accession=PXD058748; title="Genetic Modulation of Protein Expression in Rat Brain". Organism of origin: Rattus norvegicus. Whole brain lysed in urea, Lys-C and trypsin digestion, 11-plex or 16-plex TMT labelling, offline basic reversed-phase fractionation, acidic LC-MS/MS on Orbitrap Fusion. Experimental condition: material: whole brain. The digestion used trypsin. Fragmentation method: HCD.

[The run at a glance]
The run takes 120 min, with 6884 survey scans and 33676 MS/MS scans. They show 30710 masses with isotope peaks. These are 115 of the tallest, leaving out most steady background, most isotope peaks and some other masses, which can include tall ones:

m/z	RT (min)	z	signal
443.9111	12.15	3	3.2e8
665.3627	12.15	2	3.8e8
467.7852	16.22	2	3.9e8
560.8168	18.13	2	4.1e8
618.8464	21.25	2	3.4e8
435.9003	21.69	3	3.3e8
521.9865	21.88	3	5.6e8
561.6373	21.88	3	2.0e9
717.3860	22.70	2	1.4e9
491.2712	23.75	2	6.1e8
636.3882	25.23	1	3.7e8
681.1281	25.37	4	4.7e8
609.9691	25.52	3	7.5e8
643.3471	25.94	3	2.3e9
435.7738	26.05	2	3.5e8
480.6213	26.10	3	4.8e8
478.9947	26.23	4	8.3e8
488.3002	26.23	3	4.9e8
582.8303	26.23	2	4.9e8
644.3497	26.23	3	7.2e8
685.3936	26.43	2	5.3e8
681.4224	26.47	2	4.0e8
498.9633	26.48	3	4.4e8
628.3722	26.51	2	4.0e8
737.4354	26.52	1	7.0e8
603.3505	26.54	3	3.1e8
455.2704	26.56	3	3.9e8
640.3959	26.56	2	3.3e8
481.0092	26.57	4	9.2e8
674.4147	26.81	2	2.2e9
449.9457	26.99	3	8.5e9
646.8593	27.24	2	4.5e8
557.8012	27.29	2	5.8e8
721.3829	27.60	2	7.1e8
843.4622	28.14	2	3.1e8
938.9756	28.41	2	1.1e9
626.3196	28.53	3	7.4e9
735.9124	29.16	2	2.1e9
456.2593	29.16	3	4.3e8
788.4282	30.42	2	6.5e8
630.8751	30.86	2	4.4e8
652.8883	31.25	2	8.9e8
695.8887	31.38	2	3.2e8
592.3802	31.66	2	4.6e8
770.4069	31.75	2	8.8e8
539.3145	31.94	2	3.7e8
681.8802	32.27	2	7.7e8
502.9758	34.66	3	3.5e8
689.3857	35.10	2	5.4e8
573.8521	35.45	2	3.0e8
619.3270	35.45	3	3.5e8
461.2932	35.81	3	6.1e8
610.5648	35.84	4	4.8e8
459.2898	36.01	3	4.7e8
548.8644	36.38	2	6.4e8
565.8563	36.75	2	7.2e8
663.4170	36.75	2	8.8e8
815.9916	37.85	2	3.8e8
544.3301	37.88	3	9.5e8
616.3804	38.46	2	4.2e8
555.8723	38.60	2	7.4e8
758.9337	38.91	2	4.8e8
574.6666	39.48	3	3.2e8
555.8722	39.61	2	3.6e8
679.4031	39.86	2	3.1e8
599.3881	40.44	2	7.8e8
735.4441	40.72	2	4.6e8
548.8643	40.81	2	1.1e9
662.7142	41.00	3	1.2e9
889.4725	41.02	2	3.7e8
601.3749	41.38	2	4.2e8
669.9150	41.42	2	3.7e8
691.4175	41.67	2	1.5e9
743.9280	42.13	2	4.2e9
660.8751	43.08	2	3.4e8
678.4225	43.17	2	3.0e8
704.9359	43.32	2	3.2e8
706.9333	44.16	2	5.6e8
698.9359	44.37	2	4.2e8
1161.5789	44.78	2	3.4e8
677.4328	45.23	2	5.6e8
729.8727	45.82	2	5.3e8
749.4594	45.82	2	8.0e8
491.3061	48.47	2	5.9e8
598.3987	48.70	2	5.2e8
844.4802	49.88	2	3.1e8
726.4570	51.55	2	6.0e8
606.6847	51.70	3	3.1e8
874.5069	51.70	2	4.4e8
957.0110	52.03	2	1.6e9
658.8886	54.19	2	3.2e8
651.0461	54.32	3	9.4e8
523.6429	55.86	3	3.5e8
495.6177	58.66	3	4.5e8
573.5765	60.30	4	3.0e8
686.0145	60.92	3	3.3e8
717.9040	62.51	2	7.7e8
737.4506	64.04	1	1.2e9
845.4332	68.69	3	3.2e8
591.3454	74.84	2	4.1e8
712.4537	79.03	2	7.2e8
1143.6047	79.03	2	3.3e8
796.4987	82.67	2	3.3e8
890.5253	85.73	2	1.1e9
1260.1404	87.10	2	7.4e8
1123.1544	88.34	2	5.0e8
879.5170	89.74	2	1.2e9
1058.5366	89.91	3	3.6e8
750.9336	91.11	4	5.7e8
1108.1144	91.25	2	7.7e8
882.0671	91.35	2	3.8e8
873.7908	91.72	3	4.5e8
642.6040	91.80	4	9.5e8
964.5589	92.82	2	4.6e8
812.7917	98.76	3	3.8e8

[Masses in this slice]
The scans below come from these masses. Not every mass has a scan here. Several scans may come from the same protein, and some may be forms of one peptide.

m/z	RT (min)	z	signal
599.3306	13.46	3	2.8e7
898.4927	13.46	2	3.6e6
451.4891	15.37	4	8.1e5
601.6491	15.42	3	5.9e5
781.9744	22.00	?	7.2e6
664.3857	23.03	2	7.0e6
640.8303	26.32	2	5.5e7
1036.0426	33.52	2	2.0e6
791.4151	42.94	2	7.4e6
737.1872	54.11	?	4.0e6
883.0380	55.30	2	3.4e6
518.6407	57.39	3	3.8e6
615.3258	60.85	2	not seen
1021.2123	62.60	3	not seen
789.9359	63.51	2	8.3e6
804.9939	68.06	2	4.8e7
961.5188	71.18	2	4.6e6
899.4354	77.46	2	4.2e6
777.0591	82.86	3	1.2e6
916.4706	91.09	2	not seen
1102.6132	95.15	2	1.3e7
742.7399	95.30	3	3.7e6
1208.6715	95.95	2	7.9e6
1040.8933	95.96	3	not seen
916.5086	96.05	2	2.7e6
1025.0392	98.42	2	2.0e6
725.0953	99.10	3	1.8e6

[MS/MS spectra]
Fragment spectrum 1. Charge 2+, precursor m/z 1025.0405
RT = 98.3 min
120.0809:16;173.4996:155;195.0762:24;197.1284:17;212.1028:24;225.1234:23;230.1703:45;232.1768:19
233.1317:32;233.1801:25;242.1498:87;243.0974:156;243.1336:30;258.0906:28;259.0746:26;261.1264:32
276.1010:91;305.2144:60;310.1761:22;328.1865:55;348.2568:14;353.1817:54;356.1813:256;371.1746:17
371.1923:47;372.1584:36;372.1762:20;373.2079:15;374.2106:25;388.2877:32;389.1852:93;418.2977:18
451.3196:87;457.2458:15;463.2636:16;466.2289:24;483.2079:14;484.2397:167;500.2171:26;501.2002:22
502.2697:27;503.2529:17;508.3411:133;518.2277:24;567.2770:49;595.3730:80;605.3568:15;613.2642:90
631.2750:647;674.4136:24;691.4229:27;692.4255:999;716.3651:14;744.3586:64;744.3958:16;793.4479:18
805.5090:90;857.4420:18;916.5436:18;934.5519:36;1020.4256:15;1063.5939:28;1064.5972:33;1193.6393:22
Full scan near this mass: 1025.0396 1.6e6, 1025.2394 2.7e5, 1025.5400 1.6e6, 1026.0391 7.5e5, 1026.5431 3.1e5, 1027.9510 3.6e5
Likeliest peptide: (ac)-AELQM(ox)LLEEEIPSGK(tmtpro)
Conf.: very high
Next best: none
Protein: Abl interactor 1 (Abi1, Q9QZM5)
Ion assignments: int(EL-H2O) (225.1234) | int(M(ox)L-CO) (233.1317) | int(LQ) (242.1498) | b(2) (243.0974) | int(EL) (243.1336) | int(M(ox)L) (261.1264) | int(QM(ox)) (276.1010) | intact tag (305.2144) | a(3) (328.1865) | int(ELQ-H2O) (353.1817) | b(3) (356.1813) | int(ELQ) (371.1923) | int(LEE) (372.1762) | int(M(ox)LL) (374.2106) | int(LQM(ox)) (389.1852) | y(1) (451.3196) | b(4)-H2O (466.2289) | b(4) (484.2397) | int(LQM(ox)L) (502.2697) | int(M(ox)LLE) (503.2529) | y(2) (508.3411) | int(ELQM(ox)) (518.2277) | b(5)-CH4SO (567.2770) | y(3) (595.3730) | b(5)-H2O (613.2642) | b(5) (631.2750) | y(4)-H2O (674.4136) | y(4) (692.4255) | a(6) (716.3651) | b(6) (744.3586) | b(7)-CH4SO (793.4479) | y(5) (805.5090) | b(7) (857.4420) | y(6)-H2O (916.5436) | y(6) (934.5519) | y(7) (1063.5939) | y(7) 13C (1064.5972)

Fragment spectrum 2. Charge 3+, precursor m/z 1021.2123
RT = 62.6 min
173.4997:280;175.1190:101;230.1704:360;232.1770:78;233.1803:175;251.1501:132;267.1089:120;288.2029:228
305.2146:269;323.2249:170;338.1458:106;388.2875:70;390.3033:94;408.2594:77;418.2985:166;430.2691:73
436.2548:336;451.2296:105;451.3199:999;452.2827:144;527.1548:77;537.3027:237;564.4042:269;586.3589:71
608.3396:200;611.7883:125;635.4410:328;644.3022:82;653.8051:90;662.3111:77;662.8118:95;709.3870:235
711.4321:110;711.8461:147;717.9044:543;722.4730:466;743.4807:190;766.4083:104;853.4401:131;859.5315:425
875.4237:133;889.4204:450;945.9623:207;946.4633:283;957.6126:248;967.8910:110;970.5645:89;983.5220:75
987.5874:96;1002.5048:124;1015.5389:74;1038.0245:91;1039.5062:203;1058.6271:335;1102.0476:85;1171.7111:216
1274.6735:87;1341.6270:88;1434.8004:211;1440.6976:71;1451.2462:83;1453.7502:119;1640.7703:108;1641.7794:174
Likeliest peptide: (tmtpro)-MTATGSGENSTVAEHLIAQHSAIK(tmtpro)
Conf.: very high
Next best: none
Protein: COP9 signalosome complex subunit 6 (Cops6, A0ABK0LM17)
Ion assignments: int(HL) (251.1501) | int(EH) (267.1089) | intact tag (305.2146) | int(AEH) (338.1458) | a(1) (408.2594) | y(5)++ (430.2691) | b(1) (436.2548) | int(AEHL) (451.2296) | y(1) (451.3199) | b(2) (537.3027) | y(2) (564.4042) | y(8)++ (586.3589) | b(3) (608.3396) | y(3) (635.4410) | b(4) (709.3870) | y(10)++ (711.4321) | y(4) (722.4730) | b(5) (766.4083) | b(6) (853.4401) | y(5) (859.5315) | b(15)++ (889.4204) | b(16)++ (945.9623) | b(16)++ 13C (946.4633) | y(6)-NH3 (970.5645) | y(6) (987.5874) | b(17)++ (1002.5048) | parent-NH3+++ (1015.5389) | b(18)++ (1038.0245) | b(8) (1039.5062) | y(7) (1058.6271) | b(19)++ (1102.0476) | y(8) (1171.7111) | b(11) (1341.6270) | b(12) (1440.6976) | b(14) (1640.7703) | b(14) 13C (1641.7794)

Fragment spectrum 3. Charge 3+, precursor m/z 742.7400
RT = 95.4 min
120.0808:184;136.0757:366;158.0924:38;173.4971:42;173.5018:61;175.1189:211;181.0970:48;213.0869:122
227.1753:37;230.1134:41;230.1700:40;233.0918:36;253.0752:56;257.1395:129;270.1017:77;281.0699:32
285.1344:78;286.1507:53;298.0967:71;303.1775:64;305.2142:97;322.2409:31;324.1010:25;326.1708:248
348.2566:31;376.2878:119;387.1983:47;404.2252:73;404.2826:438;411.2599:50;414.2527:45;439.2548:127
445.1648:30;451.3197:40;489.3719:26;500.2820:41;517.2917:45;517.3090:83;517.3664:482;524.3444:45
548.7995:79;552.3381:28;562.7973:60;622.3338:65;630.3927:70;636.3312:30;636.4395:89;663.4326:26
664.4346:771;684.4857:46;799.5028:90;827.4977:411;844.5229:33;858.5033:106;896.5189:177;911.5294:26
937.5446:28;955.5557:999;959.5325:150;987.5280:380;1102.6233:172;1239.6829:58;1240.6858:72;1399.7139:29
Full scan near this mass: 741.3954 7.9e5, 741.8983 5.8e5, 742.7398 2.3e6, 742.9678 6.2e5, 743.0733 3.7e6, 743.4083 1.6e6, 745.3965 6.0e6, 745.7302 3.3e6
Likeliest peptide: (tmtpro)-VLFYC(cam)HFPDLLLTQR
Conf.: very high
Next best: none
Protein: Alpha-1,3/1,6-mannosyltransferase ALG2 (Alg2, A6KJG8)
Ion assignments: immonium F (120.0808) | immonium Y (136.0757) | y(1)-NH3 (158.0924) | y(1) (175.1189) | int(PD) (213.0869) | int(LL) (227.1753) | int(TQ) (230.1134) | int(HF-CO) (257.1395) | int(C(cam)H-CO) (270.1017) | int(HF) (285.1344) | y(2)-NH3 (286.1507) | int(C(cam)H) (298.0967) | y(2) (303.1775) | intact tag (305.2142) | int(YC(cam)) (324.1010) | int(PDL) (326.1708) | a(1) (376.2878) | y(3)-NH3 (387.1983) | y(3) (404.2252) | b(1) (404.2826) | int(PDLL) (439.2548) | int(C(cam)HF) (445.1648) | a(2) (489.3719) | y(4)-NH3 (500.2820) | y(4) (517.3090) | b(2) (517.3664) | int(PDLLL) (552.3381) | b(6)++ (562.7973) | y(5) (630.3927) | b(7)++ (636.3312) | a(3) (636.4395) | b(3) (664.4346) | a(4) (799.5028) | b(4) (827.4977) | y(7) (858.5033) | y(8)-H2O (937.5446) | y(8) (955.5557) | a(5) (959.5325) | b(5) (987.5280) | y(9) (1102.6233) | y(10) (1239.6829) | y(10) 13C (1240.6858) | y(11) (1399.7139)

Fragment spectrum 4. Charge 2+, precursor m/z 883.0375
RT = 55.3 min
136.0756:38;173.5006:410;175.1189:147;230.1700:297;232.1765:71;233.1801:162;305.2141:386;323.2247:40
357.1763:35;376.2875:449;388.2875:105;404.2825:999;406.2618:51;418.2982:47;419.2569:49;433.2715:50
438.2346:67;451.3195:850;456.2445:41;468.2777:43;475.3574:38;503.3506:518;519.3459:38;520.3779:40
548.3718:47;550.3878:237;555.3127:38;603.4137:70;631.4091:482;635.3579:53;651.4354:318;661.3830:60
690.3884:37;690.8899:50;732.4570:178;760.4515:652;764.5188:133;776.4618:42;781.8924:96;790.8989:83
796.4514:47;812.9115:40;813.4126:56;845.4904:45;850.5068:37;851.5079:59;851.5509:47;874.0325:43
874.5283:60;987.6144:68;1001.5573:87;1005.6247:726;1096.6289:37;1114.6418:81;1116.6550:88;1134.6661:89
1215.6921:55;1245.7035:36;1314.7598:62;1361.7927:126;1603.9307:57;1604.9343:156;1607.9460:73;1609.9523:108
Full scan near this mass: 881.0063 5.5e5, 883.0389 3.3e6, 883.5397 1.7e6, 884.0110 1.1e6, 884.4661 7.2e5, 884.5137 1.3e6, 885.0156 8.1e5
Likeliest peptide: (tmtpro)-VVQEPGSLTVK(tmtpro)
Conf.: very high
Next best: none
Protein: FAST kinase domain-containing protein 2, mitochondrial (Fastkd2, Q5M7V7)
Ion assignments: intact tag (305.2141) | int(VQE) (357.1763) | a(1) (376.2875) | b(1) (404.2825) | y(1) (451.3195) | int(PGSLT) (456.2445) | a(2) (475.3574) | b(2) (503.3506) | y(2) (550.3878) | int(PGSLTV) (555.3127) | a(3) (603.4137) | b(3) (631.4091) | y(3) (651.4354) | a(4) (732.4570) | b(4) (760.4515) | y(4) (764.5188) | y(5) (851.5509) | parent-H2O++ (874.0325) | parent-NH3++ (874.5283) | y(7)-H2O (987.6144) | b(7) (1001.5573) | y(7) (1005.6247) | b(8)-H2O (1096.6289) | b(8) (1114.6418) | y(8)-H2O (1116.6550) | y(8) (1134.6661) | b(9) (1215.6921) | y(9)-NH3 (1245.7035) | b(10) (1314.7598) | y(10) (1361.7927)

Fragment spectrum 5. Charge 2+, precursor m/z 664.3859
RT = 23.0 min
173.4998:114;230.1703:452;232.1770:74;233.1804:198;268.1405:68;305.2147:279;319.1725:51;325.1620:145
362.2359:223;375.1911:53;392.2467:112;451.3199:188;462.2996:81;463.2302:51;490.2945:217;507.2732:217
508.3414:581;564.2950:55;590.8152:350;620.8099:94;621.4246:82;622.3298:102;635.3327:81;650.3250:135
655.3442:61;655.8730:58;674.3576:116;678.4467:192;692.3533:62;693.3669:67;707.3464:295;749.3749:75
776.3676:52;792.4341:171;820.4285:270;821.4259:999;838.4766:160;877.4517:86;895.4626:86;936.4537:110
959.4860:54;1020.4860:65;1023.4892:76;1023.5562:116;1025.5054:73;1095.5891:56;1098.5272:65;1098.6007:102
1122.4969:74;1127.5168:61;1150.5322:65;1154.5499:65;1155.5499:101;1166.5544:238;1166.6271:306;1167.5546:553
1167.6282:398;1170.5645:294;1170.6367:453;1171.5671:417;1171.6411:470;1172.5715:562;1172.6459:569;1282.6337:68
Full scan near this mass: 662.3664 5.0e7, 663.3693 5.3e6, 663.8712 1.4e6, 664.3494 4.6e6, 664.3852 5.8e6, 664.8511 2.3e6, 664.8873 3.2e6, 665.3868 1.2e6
Likeliest peptide: (tmtpro)-GQC(cam)GIGK(tmtpro)
Conf.: very high
Next best: none
Protein: Rho GTPase-activating protein 35 (Arhgap35, P81128)
Ion assignments: intact tag (305.2147) | b(1) (362.2359) | y(1) (451.3199) | a(2) (462.2996) | b(2) (490.2945) | y(2) (508.3414) | y(3) (621.4246) | a(3) (622.3298) | b(3) (650.3250) | parent-NH3++ (655.8730) | y(4) (678.4467) | b(4) (707.3464) | a(5) (792.4341) | b(5) (820.4285) | y(5) (838.4766) | b(6) (877.4517)

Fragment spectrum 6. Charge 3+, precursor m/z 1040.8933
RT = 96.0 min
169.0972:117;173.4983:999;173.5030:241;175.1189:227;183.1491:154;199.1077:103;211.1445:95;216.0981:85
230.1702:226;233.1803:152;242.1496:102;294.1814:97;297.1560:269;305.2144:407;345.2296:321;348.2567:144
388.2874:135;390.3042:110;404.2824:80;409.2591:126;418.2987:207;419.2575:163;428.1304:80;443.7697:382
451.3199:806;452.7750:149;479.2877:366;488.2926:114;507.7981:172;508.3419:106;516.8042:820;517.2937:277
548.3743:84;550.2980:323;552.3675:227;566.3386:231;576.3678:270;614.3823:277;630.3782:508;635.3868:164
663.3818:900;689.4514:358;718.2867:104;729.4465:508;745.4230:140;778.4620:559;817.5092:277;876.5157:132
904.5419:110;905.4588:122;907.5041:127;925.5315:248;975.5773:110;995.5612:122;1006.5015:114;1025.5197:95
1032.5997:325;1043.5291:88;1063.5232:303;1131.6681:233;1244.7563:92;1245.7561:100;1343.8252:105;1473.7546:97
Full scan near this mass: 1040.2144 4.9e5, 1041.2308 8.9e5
Likeliest peptide: (tmtpro)-ISALQSAGVIVSMSPAQLGTC(cam)MYK(tmtpro)
Conf.: very high
Next best: none
Protein: Succinate--CoA ligase [ADP/GDP-forming] subunit alpha, mitochondrial (Suclg1, P13086)
Ion assignments: int(SAG) (216.0981) | int(PAQ) (297.1560) | intact tag (305.2144) | a(1) (390.3042) | b(1) (418.2987) | y(1) (451.3199) | a(3) (548.3743) | b(3) (576.3678) | y(2) (614.3823) | b(4) (689.4514) | y(3) (745.4230) | b(5) (817.5092) | b(6) (904.5419) | y(4) (905.4588) | b(7) (975.5773) | y(5) (1006.5015) | b(8) (1032.5997) | y(6) (1063.5232) | b(9) (1131.6681) | b(10) (1244.7563) | b(10) 13C (1245.7561) | b(11) (1343.8252)

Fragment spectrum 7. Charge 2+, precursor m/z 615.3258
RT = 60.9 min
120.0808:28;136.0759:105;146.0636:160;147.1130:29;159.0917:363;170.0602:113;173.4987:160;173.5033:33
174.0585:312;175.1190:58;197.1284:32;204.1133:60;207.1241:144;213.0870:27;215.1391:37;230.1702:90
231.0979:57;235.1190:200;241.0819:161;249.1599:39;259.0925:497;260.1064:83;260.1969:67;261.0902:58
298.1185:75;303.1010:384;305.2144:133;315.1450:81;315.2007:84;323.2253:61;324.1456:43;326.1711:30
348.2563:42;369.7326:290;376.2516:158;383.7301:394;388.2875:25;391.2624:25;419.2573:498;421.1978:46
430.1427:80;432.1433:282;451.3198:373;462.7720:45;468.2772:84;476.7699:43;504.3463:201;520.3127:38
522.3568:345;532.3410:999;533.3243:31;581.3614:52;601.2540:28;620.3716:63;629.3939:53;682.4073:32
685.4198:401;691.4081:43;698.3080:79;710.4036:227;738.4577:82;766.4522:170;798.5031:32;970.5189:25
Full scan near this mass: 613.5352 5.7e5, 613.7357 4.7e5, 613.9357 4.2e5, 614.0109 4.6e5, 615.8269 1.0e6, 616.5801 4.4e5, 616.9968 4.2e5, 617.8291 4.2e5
Likeliest peptide: (ac)-MEEIYAK(tmtpro)
Conf.: very high
Next best: none
Protein: LOC683983 protein (Nup43, B0BNB5)
Ion assignments: immonium Y (136.0759) | a(1) (146.0636) | b(1) (174.0585) | b(2) (303.1010) | intact tag (305.2144) | b(3) (432.1433) | y(1) (451.3198) | y(2)-H2O (504.3463) | y(2) (522.3568) | y(3) (685.4198) | y(4) (798.5031)

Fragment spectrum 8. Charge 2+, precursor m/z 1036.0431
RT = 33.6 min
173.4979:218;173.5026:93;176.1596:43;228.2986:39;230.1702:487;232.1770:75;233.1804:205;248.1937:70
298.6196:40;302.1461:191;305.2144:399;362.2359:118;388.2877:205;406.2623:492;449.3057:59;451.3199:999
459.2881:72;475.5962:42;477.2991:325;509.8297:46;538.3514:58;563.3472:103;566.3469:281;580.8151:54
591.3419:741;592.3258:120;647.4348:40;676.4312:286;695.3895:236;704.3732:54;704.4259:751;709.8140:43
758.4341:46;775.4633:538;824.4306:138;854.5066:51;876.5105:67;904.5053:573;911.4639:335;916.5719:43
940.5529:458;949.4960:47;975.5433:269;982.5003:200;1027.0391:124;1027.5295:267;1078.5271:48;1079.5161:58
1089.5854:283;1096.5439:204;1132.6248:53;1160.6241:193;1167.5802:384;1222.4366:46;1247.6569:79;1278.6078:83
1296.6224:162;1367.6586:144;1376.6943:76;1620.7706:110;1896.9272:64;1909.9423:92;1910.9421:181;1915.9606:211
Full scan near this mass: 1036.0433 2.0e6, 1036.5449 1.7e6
Likeliest peptide: (tmtpro)-TANLAEANASEEDK(tmtpro)
Conf.: very high
Next best: none
Protein: RB binding protein 6, ubiquitin ligase (Rbbp6, A0ABK0LEQ4)
Ion assignments: intact tag (305.2144) | b(1) (406.2623) | a(2) (449.3057) | y(1) (451.3199) | b(2)-H2O (459.2881) | b(2) (477.2991) | a(3) (563.3472) | y(2) (566.3469) | b(3) (591.3419) | a(4) (676.4312) | y(3) (695.3895) | b(4) (704.4259) | b(5)-NH3 (758.4341) | b(5) (775.4633) | y(4) (824.4306) | a(6) (876.5105) | b(6) (904.5053) | y(5) (911.4639) | b(7) (975.5433) | y(6) (982.5003) | parent-H2O++ (1027.0391) | parent-NH3++ (1027.5295) | y(7)-H2O (1078.5271) | y(7)-NH3 (1079.5161) | b(8) (1089.5854) | y(7) (1096.5439) | a(9) (1132.6248) | b(9) (1160.6241) | y(8) (1167.5802) | b(10) (1247.6569) | y(9)-H2O (1278.6078) | y(9) (1296.6224) | y(10) (1367.6586) | b(11) (1376.6943) | b(13) (1620.7706)

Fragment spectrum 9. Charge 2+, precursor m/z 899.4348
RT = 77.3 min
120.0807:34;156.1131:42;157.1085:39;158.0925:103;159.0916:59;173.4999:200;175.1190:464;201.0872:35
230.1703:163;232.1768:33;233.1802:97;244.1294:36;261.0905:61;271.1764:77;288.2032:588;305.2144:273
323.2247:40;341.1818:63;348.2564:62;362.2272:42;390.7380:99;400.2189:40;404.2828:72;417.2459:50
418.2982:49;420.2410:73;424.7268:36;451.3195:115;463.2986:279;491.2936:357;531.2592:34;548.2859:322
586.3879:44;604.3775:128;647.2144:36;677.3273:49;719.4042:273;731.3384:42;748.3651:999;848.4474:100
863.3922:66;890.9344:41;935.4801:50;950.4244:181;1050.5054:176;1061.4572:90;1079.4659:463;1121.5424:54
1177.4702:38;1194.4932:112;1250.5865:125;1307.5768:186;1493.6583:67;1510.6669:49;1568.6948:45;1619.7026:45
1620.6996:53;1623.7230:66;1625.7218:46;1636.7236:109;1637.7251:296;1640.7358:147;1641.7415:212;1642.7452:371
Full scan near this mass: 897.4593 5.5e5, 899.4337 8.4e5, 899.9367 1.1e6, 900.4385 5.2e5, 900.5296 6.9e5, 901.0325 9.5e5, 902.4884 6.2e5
Likeliest peptide: (tmtpro)-WLDESDAEMELR
Conf.: very high
Next best: none
Protein: Very-long-chain (3R)-3-hydroxyacyl-CoA dehydratase (Hacd3, A6J5D7)
Ion assignments: y(1)-H2O (157.1085) | y(1)-NH3 (158.0925) | immonium W (159.0916) | y(1) (175.1190) | int(AE) (201.0872) | int(EM) (261.0905) | y(2)-NH3 (271.1764) | y(2) (288.2032) | intact tag (305.2144) | y(3)-NH3 (400.2189) | y(3) (417.2459) | a(1) (463.2986) | b(1) (491.2936) | y(4)-NH3 (531.2592) | y(4) (548.2859) | b(2) (604.3775) | y(5) (677.3273) | b(3) (719.4042) | y(6)-NH3 (731.3384) | y(6) (748.3651) | b(4) (848.4474) | y(7) (863.3922) | b(5) (935.4801) | y(8) (950.4244) | b(6) (1050.5054) | y(9)-H2O (1061.4572) | y(9) (1079.4659) | b(7) (1121.5424) | y(10)-NH3 (1177.4702) | y(10) (1194.4932) | b(8) (1250.5865) | y(11) (1307.5768) | b(10) (1510.6669)

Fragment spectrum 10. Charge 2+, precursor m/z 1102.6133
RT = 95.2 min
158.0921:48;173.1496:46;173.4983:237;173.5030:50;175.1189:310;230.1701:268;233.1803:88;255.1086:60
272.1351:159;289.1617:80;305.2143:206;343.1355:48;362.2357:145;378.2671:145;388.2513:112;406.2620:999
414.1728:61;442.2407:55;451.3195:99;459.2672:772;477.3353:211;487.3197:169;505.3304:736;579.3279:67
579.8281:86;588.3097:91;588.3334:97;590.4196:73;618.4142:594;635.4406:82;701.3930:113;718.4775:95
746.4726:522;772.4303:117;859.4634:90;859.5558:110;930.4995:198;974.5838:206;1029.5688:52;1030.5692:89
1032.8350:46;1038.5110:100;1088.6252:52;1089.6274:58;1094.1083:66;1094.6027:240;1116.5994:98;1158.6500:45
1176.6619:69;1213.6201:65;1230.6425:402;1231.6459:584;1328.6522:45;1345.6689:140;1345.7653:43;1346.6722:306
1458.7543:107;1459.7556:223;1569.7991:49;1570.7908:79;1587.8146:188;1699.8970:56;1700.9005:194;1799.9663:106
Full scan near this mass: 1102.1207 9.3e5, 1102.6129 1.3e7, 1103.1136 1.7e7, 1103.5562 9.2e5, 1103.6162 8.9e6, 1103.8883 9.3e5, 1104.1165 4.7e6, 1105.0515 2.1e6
Likeliest peptide: (tmtpro)-TVLQIDNSVASALEGINR
Conf.: very high
Next best: none
Protein: Mitochondrial import receptor subunit TOM34 (Tomm34, Q3KRD5)
Ion assignments: y(1)-NH3 (158.0921) | y(1) (175.1189) | y(2)-NH3 (272.1351) | y(2) (289.1617) | intact tag (305.2143) | a(1) (378.2671) | b(1) (406.2620) | y(4)-NH3 (442.2407) | y(4) (459.2672) | a(2) (477.3353) | b(2)-H2O (487.3197) | b(2) (505.3304) | y(5) (588.3097) | a(3) (590.4196) | b(3) (618.4142) | y(6) (701.3930) | a(4) (718.4775) | b(4) (746.4726) | y(7) (772.4303) | y(8) (859.4634) | b(5) (859.5558) | y(9) (930.4995) | b(6) (974.5838) | y(10) (1029.5688) | b(7) (1088.6252) | b(7) 13C (1089.6274) | parent-NH3++ (1094.1083) | y(11) (1116.5994) | y(12)-NH3 (1213.6201) | y(12) (1230.6425) | y(12) 13C (1231.6459) | y(13)-NH3 (1328.6522) | y(13) (1345.6689) | b(10) (1345.7653) | y(14) (1458.7543) | y(15)-NH3 (1569.7991) | y(15)-NH3 13C (1570.7908) | y(16) (1699.8970)

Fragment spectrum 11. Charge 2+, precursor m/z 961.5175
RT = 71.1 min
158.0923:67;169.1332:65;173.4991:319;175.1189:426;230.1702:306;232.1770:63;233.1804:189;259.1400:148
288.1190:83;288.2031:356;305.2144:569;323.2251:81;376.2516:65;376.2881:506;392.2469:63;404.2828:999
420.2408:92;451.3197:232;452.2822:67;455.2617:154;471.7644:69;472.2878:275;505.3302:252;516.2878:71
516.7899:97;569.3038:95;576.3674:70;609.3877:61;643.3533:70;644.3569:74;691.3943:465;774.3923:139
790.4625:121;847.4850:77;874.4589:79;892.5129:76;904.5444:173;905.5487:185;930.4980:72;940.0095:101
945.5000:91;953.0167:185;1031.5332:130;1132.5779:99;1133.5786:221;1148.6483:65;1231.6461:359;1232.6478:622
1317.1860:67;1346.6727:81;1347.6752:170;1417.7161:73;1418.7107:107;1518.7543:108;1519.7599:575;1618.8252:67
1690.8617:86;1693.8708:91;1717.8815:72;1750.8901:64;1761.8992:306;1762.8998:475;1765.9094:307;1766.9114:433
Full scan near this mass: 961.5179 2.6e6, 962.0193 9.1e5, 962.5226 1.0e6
Likeliest peptide: (tmtpro)-VTADVTSAVMGNPVTR
Conf.: very high
Next best: none
Protein: SCY1-like protein 2 (Scyl2, A0A0G2JVC2)
Ion assignments: y(1)-NH3 (158.0923) | y(1) (175.1189) | y(2)-NH3 (259.1400) | int(TAD) (288.1190) | intact tag (305.2144) | a(1) (376.2881) | b(1) (404.2828) | y(4)-NH3 (455.2617) | y(4) (472.2878) | b(2) (505.3302) | y(5)-NH3 (569.3038) | b(3) (576.3674) | y(6) (643.3533) | b(4) (691.3943) | y(7) (774.3923) | b(5) (790.4625) | y(10) (1031.5332) | y(11) (1132.5779) | b(9) (1148.6483) | y(12) (1231.6461) | y(13) (1346.6727) | y(14) (1417.7161) | y(14) 13C (1418.7107) | y(15) (1518.7543)

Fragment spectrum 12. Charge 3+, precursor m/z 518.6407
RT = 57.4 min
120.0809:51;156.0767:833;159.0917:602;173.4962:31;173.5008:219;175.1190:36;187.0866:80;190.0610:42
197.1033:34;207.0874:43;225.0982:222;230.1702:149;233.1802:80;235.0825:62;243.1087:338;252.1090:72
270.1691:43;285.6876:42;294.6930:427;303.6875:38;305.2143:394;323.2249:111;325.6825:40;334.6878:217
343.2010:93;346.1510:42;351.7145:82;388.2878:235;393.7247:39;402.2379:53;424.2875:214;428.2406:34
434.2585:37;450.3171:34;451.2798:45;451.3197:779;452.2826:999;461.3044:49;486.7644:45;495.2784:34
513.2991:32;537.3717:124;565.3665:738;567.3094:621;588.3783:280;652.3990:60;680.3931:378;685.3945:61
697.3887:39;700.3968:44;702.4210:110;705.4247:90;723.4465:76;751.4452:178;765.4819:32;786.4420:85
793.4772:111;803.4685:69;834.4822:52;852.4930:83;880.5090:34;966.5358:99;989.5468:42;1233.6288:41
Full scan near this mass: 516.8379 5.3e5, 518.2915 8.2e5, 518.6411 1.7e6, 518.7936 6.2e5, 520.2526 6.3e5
Likeliest peptide: (tmtpro)-FIWTNHK(tmtpro)
Conf.: very high
Next best: none
Protein: NADH dehydrogenase [ubiquinone] 1 alpha subcomplex subunit 12 (Ndufa12, F1LXA0)
Ion assignments: immonium F (120.0809) | immonium W (159.0917) | int(NH) (252.1090) | y(2)++ (294.6930) | intact tag (305.2143) | y(3)-NH3++ (343.2010) | y(3)++ (351.7145) | y(4)-NH3++ (393.7247) | y(4)++ (402.2379) | a(1) (424.2875) | y(1) (451.3197) | b(1) (452.2826) | y(5)-NH3++ (486.7644) | y(5)++ (495.2784) | a(2) (537.3717) | b(2) (565.3665) | y(2) (588.3783) | y(3)-NH3 (685.3945) | y(3) (702.4210) | a(3) (723.4465) | b(3) (751.4452) | y(4)-NH3 (786.4420) | y(4) (803.4685) | b(4)-H2O (834.4822) | b(4) (852.4930) | b(5) (966.5358) | y(5) (989.5468)

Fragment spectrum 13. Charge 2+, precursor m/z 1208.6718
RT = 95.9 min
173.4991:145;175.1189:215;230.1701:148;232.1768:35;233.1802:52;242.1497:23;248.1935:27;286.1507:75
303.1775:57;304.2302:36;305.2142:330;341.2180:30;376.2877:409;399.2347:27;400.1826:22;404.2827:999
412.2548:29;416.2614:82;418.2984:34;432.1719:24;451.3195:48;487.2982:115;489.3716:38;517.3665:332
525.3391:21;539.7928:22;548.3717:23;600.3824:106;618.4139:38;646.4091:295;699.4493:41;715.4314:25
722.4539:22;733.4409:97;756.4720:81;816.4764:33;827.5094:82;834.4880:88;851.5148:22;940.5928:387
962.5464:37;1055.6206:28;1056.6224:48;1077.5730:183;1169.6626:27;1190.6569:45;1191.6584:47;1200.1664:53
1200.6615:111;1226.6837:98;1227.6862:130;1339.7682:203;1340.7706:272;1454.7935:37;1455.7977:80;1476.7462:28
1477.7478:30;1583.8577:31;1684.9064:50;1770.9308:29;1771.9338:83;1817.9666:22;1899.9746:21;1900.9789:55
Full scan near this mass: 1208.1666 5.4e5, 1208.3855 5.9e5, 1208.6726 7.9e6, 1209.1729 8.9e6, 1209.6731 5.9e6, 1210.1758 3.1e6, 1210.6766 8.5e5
Likeliest peptide: (tmtpro)-VIESTQDLGNDLAGVLALQR
Conf.: very high
Next best: none
Protein: Spectrin beta chain, non-erythrocytic 2 (Sptbn2, Q9QWN8)
Ion assignments: y(1) (175.1189) | int(LQ) (242.1497) | y(2)-NH3 (286.1507) | y(2) (303.1775) | intact tag (305.2142) | int(LAGV) (341.2180) | a(1) (376.2877) | y(3)-NH3 (399.2347) | int(DLGN) (400.1826) | b(1) (404.2827) | y(3) (416.2614) | int(STQD) (432.1719) | y(4) (487.2982) | a(2) (489.3716) | b(2) (517.3665) | y(5) (600.3824) | a(3) (618.4139) | b(3) (646.4091) | y(6) (699.4493) | b(4)-H2O (715.4314) | b(4) (733.4409) | y(7) (756.4720) | b(5)-H2O (816.4764) | y(8) (827.5094) | b(5) (834.4880) | y(9) (940.5928) | b(6) (962.5464) | y(10) (1055.6206) | b(7) (1077.5730) | y(11) (1169.6626) | b(8) (1190.6569) | b(8) 13C (1191.6584) | parent-NH3++ (1200.1664) | parent-NH3++ 13C (1200.6615) | y(12) (1226.6837) | y(12) 13C (1227.6862) | y(13) (1339.7682) | y(13) 13C (1340.7706) | y(14) (1454.7935) | b(11) (1476.7462) | b(11) 13C (1477.7478) | y(17) (1770.9308) | y(18) (1899.9746)

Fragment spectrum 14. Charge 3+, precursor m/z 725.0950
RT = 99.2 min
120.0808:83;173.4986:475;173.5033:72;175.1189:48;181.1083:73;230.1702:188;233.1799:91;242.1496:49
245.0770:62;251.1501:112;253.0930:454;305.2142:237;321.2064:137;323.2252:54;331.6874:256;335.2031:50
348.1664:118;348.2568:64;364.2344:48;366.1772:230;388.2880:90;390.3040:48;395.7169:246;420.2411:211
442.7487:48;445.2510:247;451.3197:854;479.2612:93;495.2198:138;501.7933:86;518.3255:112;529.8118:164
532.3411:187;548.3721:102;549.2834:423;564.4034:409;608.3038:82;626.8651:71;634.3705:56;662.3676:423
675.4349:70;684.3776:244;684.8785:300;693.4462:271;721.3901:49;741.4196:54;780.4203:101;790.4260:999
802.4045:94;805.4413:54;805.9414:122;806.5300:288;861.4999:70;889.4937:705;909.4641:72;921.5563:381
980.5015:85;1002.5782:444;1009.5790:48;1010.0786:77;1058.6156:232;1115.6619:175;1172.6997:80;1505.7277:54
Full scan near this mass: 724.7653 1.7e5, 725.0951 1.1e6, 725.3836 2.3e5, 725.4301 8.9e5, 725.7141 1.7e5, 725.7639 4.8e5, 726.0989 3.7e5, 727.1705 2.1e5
Likeliest peptide: (tmtpro)-DELQVLLHDLELK(tmtpro)
Conf.: very high
Next best: none
Protein: Sad1 and UNC84 domain containing 1 (Sun1, A0A8I6A5F2)
Ion assignments: int(LQ) (242.1496) | int(LH) (251.1501) | int(HD) (253.0930) | intact tag (305.2142) | int(LLH) (364.2344) | int(LHD) (366.1772) | b(1) (420.2411) | y(1) (451.3197) | int(LLHD) (479.2612) | int(HDLE) (495.2198) | y(6)++ (529.8118) | b(2) (549.2834) | y(2) (564.4034) | b(8)++ (626.8651) | a(3) (634.3705) | b(3) (662.3676) | y(3)-H2O (675.4349) | b(9)++ (684.3776) | b(9)++ 13C (684.8785) | y(3) (693.4462) | b(4) (790.4260) | b(11)++ (805.4413) | y(4) (806.5300) | a(5) (861.4999) | b(5) (889.4937) | y(5) (921.5563) | b(6) (1002.5782) | y(6) (1058.6156) | b(7) (1115.6619)

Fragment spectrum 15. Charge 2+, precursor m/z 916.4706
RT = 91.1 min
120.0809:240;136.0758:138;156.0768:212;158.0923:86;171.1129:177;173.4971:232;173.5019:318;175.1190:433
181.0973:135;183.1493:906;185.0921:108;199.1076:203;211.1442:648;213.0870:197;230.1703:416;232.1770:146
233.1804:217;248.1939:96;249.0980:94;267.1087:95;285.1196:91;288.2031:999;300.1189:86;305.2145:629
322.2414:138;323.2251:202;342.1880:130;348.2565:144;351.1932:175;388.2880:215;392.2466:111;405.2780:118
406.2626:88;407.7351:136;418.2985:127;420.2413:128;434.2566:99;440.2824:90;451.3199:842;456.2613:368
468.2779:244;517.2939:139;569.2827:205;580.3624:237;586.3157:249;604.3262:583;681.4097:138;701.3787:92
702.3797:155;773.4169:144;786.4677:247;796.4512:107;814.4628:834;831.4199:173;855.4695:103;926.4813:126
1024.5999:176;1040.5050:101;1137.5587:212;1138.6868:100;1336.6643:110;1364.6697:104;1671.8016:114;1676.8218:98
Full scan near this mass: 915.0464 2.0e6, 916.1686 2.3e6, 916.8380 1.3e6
Likeliest peptide: (tmtpro)-YYAEVEAGIEDLR
Conf.: very high
Next best: none
Protein: Exocyst complex component 2 (Exoc2, O54921)
Ion assignments: immonium Y (136.0758) | y(1)-NH3 (158.0923) | y(1) (175.1190) | y(2) (288.2031) | intact tag (305.2145) | a(1) (440.2824) | b(1) (468.2779) | b(3) (702.3797) | y(7) (773.4169) | b(4) (831.4199) | y(12) (1364.6697)

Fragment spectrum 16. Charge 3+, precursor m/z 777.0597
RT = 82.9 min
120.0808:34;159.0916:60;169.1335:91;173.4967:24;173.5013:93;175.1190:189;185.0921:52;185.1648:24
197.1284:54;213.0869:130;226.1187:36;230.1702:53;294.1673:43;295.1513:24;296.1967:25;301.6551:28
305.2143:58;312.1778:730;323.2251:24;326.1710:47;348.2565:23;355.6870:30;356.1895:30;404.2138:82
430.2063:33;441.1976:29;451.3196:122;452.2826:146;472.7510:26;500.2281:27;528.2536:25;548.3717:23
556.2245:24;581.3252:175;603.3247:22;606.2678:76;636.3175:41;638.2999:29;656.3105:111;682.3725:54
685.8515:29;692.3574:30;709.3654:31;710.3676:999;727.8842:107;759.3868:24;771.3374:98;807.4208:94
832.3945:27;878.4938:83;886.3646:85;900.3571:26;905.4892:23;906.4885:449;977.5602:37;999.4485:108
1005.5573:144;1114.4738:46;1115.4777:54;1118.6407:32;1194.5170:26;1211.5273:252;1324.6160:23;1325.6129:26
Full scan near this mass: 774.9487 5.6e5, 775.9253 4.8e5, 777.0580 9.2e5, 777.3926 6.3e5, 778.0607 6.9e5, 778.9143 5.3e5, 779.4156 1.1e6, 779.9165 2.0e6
Likeliest peptide: (tmtpro)-FEEPVVLPDLDDQTDHR
Conf.: very high
Next best: none
Protein: Neurogenic locus notch homolog protein 1 (Notch1, Q07008)
Ion assignments: immonium F (120.0808) | int(PV-CO) (169.1335) | y(1) (175.1190) | int(PD-CO) (185.0921) | int(PV) (197.1284) | int(PD) (213.0869) | y(2)-H2O (294.1673) | y(2)-NH3 (295.1513) | int(PVV) (296.1967) | intact tag (305.2143) | y(2) (312.1778) | int(EPV) (326.1710) | int(PDLD) (441.1976) | b(1) (452.2826) | y(8)++ (500.2281) | y(4) (528.2536) | int(PDLDD) (556.2245) | b(2) (581.3252) | y(10)++ (606.2678) | y(5)-H2O (638.2999) | y(5) (656.3105) | a(3) (682.3725) | b(3)-H2O (692.3574) | b(3) (710.3676) | y(6) (771.3374) | b(4) (807.4208) | a(5) (878.4938) | y(7) (886.3646) | b(5) (906.4885) | a(6) (977.5602) | y(8) (999.4485) | b(6) (1005.5573) | y(9) (1114.4738) | y(9) 13C (1115.4777) | b(7) (1118.6407) | y(10) (1211.5273) | y(11) (1324.6160) | y(11) 13C (1325.6129)

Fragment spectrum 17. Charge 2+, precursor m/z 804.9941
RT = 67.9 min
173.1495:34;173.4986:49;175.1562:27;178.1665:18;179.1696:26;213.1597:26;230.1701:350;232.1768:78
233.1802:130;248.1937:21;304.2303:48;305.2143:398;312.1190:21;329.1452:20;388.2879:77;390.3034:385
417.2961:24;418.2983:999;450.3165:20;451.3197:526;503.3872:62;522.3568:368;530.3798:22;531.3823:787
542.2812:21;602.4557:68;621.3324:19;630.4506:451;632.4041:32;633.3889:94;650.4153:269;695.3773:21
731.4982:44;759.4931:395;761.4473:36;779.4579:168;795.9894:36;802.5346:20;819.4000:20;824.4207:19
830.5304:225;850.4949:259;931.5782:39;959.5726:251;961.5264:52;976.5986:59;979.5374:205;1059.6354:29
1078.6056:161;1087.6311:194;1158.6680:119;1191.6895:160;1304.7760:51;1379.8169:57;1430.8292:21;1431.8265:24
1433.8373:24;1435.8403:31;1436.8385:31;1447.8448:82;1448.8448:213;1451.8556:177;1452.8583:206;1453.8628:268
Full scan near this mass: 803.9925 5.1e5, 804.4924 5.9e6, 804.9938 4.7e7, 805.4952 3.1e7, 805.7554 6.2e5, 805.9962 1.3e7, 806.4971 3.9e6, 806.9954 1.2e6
Likeliest peptide: (tmtpro)-LLVEAEQAK(tmtpro)
Conf.: very high
Next best: none
Protein: Hyaluronan and proteoglycan link protein 1 (Hapln1, P03994)
Ion assignments: int(LV) (213.1597) | intact tag (305.2143) | int(AEQ) (329.1452) | a(1) (390.3034) | b(1) (418.2983) | y(1) (451.3197) | a(2) (503.3872) | y(2) (522.3568) | b(2) (531.3823) | a(3) (602.4557) | b(3) (630.4506) | y(3)-H2O (632.4041) | y(3)-NH3 (633.3889) | y(3) (650.4153) | a(4) (731.4982) | b(4) (759.4931) | y(4)-H2O (761.4473) | y(4) (779.4579) | parent-H2O++ (795.9894) | a(5) (802.5346) | b(5) (830.5304) | y(5) (850.4949) | a(6) (931.5782) | b(6) (959.5726) | y(6)-H2O (961.5264) | y(6) (979.5374) | a(7) (1059.6354) | y(7) (1078.6056) | b(7) (1087.6311) | b(8) (1158.6680) | y(8) (1191.6895)

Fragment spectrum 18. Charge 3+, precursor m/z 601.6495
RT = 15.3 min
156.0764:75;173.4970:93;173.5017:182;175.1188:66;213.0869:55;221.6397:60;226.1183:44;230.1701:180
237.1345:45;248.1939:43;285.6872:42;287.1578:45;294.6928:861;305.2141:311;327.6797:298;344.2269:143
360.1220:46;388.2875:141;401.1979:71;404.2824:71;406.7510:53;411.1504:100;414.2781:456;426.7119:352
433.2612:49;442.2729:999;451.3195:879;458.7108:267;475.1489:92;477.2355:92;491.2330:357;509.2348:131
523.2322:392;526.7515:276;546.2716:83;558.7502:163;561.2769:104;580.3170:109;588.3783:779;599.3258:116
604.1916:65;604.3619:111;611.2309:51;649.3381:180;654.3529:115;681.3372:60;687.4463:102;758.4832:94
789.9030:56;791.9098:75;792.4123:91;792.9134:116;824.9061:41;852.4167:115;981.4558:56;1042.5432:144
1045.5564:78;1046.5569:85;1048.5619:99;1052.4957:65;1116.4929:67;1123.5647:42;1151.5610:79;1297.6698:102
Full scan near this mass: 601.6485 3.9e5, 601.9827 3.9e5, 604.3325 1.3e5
Likeliest peptide: (tmtpro)-HPDM(ox)DEAVHK(tmtpro)
Conf.: very high
Next best: none
Protein: SH3 and multiple ankyrin repeat domains protein 1 (Shank1, Q9WV48)
Ion assignments: int(PD) (213.0869) | b(1)++ (221.6397) | int(VH) (237.1345) | y(2)++ (294.6928) | intact tag (305.2141) | b(3)++ (327.6797) | y(3)++ (344.2269) | int(PDM(ox)) (360.1220) | b(4)++ (401.1979) | a(1) (414.2781) | b(1) (442.2729) | y(1) (451.3195) | b(5)++ (458.7108) | int(PDM(ox)D) (475.1489) | b(6)++ (523.2322) | b(7)++ (558.7502) | parent-CH4SO+++ (580.3170) | y(2) (588.3783) | int(PDM(ox)DE) (604.1916) | y(9)-CH4SO++ (649.3381) | b(3) (654.3529) | y(9)++ (681.3372) | y(3) (687.4463) | y(4) (758.4832) | b(5)-CH4SO (852.4167) | b(6)-CH4SO (981.4558) | b(7)-CH4SO (1052.4957) | b(7) (1116.4929) | b(8)-CH4SO (1151.5610) | y(9)-CH4SO (1297.6698)

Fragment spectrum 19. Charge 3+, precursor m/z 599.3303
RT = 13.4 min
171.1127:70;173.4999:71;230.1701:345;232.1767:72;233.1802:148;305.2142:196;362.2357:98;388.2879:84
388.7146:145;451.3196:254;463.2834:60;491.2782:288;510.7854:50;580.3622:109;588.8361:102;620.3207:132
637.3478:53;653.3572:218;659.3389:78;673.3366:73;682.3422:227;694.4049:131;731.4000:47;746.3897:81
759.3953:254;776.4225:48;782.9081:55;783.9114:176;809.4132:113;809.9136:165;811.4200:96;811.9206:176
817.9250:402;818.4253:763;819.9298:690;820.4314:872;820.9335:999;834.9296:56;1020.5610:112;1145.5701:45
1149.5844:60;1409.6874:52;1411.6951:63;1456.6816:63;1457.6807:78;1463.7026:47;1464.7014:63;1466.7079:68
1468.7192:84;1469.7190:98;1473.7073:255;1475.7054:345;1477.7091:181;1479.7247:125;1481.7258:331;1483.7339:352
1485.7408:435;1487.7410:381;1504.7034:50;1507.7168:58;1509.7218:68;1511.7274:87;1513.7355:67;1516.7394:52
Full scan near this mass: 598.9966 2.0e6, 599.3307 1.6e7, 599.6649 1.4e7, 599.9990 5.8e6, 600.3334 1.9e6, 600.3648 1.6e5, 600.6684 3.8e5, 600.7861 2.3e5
Likeliest peptide: (tmtpro)-GEERPTQNEK(tmtpro)
Conf.: very high
Next best: none
Protein: Heterogeneous nuclear ribonucleoprotein M (Hnrnpm, Q62826)
Ion assignments: intact tag (305.2142) | b(1) (362.2357) | b(4)++ (388.7146) | y(1) (451.3196) | a(2) (463.2834) | b(2) (491.2782) | y(6)++ (510.7854) | y(2) (580.3622) | y(7)++ (588.8361) | b(3) (620.3207) | y(8)++ (653.3572) | b(9)++ (673.3366) | y(3) (694.4049) | b(4)-NH3 (759.3953) | b(4) (776.4225) | y(6) (1020.5610)

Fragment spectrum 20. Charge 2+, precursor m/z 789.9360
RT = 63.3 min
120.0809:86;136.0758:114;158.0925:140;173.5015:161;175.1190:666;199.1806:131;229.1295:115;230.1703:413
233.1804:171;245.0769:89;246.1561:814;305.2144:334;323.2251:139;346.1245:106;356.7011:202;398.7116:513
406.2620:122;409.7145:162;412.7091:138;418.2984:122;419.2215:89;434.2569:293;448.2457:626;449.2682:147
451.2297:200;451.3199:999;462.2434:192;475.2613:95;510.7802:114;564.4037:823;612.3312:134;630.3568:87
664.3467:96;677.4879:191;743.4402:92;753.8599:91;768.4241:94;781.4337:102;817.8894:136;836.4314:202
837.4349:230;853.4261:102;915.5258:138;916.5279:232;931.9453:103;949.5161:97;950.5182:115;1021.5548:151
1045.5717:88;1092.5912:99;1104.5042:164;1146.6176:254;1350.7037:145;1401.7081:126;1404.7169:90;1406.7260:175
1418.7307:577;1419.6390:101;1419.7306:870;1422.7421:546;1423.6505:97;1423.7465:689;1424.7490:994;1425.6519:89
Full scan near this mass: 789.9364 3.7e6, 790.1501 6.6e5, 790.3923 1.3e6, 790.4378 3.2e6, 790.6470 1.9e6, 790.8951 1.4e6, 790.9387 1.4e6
Likeliest peptide: (tmtpro)-ETETALAALEAR
Conf.: very high
Next best: none
Protein: Centrosomal protein 170B (Cep170b, D4A1G8)
Ion assignments: y(1)-NH3 (158.0925) | y(1) (175.1190) | y(2)-NH3 (229.1295) | y(2) (246.1561) | intact tag (305.2144) | a(1) (406.2620) | b(1) (434.2569) | y(6) (630.3568) | b(3) (664.3467) | y(7) (743.4402) | b(5) (836.4314) | y(9) (915.5258) | b(6) (949.5161) | b(6) 13C (950.5182)

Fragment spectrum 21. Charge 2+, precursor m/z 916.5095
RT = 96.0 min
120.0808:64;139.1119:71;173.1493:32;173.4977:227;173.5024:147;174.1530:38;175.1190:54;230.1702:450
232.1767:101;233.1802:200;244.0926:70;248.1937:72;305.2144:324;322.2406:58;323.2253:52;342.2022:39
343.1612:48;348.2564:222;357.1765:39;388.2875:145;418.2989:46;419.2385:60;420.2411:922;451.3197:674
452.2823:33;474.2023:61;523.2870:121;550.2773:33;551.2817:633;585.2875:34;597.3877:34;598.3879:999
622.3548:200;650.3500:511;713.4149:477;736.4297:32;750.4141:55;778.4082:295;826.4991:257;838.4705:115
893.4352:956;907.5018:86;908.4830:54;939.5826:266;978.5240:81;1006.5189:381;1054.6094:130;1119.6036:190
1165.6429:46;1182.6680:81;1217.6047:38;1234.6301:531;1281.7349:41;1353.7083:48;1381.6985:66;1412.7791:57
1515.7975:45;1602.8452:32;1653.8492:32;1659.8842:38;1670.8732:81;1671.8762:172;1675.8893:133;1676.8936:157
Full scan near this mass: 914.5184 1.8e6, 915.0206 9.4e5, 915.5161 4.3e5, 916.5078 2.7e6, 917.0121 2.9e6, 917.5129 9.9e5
Likeliest peptide: (tmtpro)-DMVQDLLDFK(tmtpro)
Conf.: very high
Next best: none
Protein: a variant or close relative of Cullin-4B (Cul4b, A6JMK5)
Ion assignments: immonium F (120.0808) | int(QD) (244.0926) | intact tag (305.2144) | int(DLL) (342.2022) | int(VQD) (343.1612) | int(QDL) (357.1765) | b(1) (420.2411) | y(1) (451.3197) | int(MVQD) (474.2023) | a(2) (523.2870) | b(2) (551.2817) | y(2) (598.3879) | a(3) (622.3548) | b(3) (650.3500) | y(3) (713.4149) | a(4) (750.4141) | b(4) (778.4082) | y(4) (826.4991) | b(5) (893.4352) | parent-H2O++ (907.5018) | y(5) (939.5826) | a(6) (978.5240) | b(6) (1006.5189) | y(6) (1054.6094) | b(7) (1119.6036) | y(7)-NH3 (1165.6429) | y(7) (1182.6680) | b(8)-NH3 (1217.6047) | b(8) (1234.6301) | y(8) (1281.7349) | a(9) (1353.7083) | b(9) (1381.6985) | y(9) (1412.7791)

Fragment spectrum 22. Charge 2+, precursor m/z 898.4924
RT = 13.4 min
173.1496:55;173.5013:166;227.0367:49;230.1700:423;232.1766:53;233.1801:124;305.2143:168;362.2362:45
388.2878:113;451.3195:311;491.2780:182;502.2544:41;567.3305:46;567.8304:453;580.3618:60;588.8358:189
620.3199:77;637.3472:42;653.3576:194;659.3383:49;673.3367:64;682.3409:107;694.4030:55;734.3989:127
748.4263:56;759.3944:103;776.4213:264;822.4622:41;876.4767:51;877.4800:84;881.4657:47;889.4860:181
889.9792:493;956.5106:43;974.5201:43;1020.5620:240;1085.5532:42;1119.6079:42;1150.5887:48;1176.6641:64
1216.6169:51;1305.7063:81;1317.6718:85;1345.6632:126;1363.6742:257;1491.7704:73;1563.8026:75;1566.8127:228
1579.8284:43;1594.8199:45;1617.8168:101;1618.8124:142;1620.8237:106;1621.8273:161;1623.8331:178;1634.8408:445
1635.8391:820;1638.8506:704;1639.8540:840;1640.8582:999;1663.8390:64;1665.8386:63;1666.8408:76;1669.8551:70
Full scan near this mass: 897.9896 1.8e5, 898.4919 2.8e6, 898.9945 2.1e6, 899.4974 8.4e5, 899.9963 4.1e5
The same neutral mass as scan 19, at another charge and at about the same time. The peaks in common include scan 19's b(4), b(9)++, y(1), y(2), y(3), y(6), y(7)++ and y(8)++.
Likeliest peptide: (tmtpro)-GEERPTQNEK(tmtpro)
Conf.: very high
Next best: none
Protein: Heterogeneous nuclear ribonucleoprotein M (Hnrnpm, Q62826)
Ion assignments: intact tag (305.2143) | b(1) (362.2362) | y(1) (451.3195) | b(2) (491.2780) | y(2) (580.3618) | y(7)++ (588.8358) | b(3) (620.3199) | y(8)++ (653.3576) | b(9)++ (673.3367) | y(3) (694.4030) | a(4) (748.4263) | b(4)-NH3 (759.3944) | b(4) (776.4213) | y(4) (822.4622) | parent-H2O++ (889.4860) | parent-NH3++ (889.9792) | b(6)-H2O (956.5106) | b(6) (974.5201) | y(6) (1020.5620) | b(7)-NH3 (1085.5532) | y(7) (1176.6641) | b(8) (1216.6169) | y(8) (1305.7063) | a(9) (1317.6718) | b(9) (1345.6632)

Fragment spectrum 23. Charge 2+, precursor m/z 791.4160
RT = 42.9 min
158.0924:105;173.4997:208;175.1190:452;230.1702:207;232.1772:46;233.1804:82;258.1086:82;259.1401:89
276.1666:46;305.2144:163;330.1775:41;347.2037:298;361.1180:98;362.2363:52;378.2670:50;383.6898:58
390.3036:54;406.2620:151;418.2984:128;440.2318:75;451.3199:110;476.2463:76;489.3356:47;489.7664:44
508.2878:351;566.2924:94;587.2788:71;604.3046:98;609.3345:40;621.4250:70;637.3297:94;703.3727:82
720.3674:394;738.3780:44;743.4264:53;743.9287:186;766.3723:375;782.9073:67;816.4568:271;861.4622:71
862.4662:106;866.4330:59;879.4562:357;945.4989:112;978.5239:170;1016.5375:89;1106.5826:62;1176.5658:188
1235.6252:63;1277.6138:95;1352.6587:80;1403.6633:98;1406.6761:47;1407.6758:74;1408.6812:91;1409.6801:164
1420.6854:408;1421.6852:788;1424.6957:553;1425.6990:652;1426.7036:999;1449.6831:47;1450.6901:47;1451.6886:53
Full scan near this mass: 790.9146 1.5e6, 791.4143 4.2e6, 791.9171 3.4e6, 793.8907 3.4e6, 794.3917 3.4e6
Likeliest peptide: (tmtpro)-TC(cam)AELVQEATR
Conf.: very high
Next best: none
Protein: Deaminated glutathione amidase (Nit1, Q7TQ94)
Ion assignments: y(1)-NH3 (158.0924) | y(1) (175.1190) | y(2)-NH3 (259.1401) | y(2) (276.1666) | intact tag (305.2144) | y(3)-NH3 (330.1775) | y(3) (347.2037) | int(C(cam)AE) (361.1180) | a(1) (378.2670) | b(1) (406.2620) | y(4) (476.2463) | b(2) (566.2924) | y(5)-NH3 (587.2788) | y(5) (604.3046) | a(3) (609.3345) | b(3) (637.3297) | y(6) (703.3727) | a(4) (738.3780) | b(4) (766.3723) | parent-NH3++ (782.9073) | y(7) (816.4568) | b(5) (879.4562) | y(8) (945.4989) | b(6) (978.5239) | y(9) (1016.5375) | b(7) (1106.5826) | y(10) (1176.5658) | b(8) (1235.6252)

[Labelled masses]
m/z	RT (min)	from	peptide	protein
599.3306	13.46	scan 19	(tmtpro)-GEERPTQNEK(tmtpro)	Hnrnpm
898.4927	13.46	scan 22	(tmtpro)-GEERPTQNEK(tmtpro)	Hnrnpm
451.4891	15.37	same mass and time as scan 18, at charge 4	(tmtpro)-HPDM(ox)DEAVHK(tmtpro)	Shank1
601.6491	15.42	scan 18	(tmtpro)-HPDM(ox)DEAVHK(tmtpro)	Shank1
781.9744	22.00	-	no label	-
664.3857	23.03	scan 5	(tmtpro)-GQC(cam)GIGK(tmtpro)	Arhgap35
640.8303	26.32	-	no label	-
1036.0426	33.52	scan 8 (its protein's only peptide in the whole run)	(tmtpro)-TANLAEANASEEDK(tmtpro)	Rbbp6 (rests on one peptide)
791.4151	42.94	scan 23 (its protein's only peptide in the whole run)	(tmtpro)-TC(cam)AELVQEATR	Nit1 (rests on one peptide)
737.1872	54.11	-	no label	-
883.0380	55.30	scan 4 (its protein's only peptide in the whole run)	(tmtpro)-VVQEPGSLTVK(tmtpro)	Fastkd2 (rests on one peptide)
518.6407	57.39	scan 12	(tmtpro)-FIWTNHK(tmtpro)	Ndufa12
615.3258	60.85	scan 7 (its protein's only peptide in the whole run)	(ac)-MEEIYAK(tmtpro)	Nup43 (rests on one peptide)
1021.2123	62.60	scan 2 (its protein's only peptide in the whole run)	(tmtpro)-MTATGSGENSTVAEHLIAQHSAIK(tmtpro)	Cops6 (rests on one peptide)
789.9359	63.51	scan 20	(tmtpro)-ETETALAALEAR	Cep170b
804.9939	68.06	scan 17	(tmtpro)-LLVEAEQAK(tmtpro)	Hapln1
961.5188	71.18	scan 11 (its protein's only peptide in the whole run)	(tmtpro)-VTADVTSAVMGNPVTR	Scyl2 (rests on one peptide)
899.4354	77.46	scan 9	(tmtpro)-WLDESDAEMELR	Hacd3
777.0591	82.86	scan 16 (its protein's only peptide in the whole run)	(tmtpro)-FEEPVVLPDLDDQTDHR	Notch1 (rests on one peptide)
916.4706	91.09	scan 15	(tmtpro)-YYAEVEAGIEDLR	Exoc2
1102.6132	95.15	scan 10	(tmtpro)-TVLQIDNSVASALEGINR	Tomm34
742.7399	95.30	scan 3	(tmtpro)-VLFYC(cam)HFPDLLLTQR	Alg2
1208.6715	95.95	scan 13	(tmtpro)-VIESTQDLGNDLAGVLALQR	Sptbn2
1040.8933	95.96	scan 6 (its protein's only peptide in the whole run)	(tmtpro)-ISALQSAGVIVSMSPAQLGTC(cam)MYK(tmtpro)	Suclg1 (rests on one peptide)
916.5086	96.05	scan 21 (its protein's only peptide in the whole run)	(tmtpro)-DMVQDLLDFK(tmtpro)	a variant or close relative of Cul4b (rests on one peptide)
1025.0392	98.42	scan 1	(ac)-AELQM(ox)LLEEEIPSGK(tmtpro)	Abi1
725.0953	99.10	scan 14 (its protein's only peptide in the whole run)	(tmtpro)-DELQVLLHDLELK(tmtpro)	Sun1 (rests on one peptide)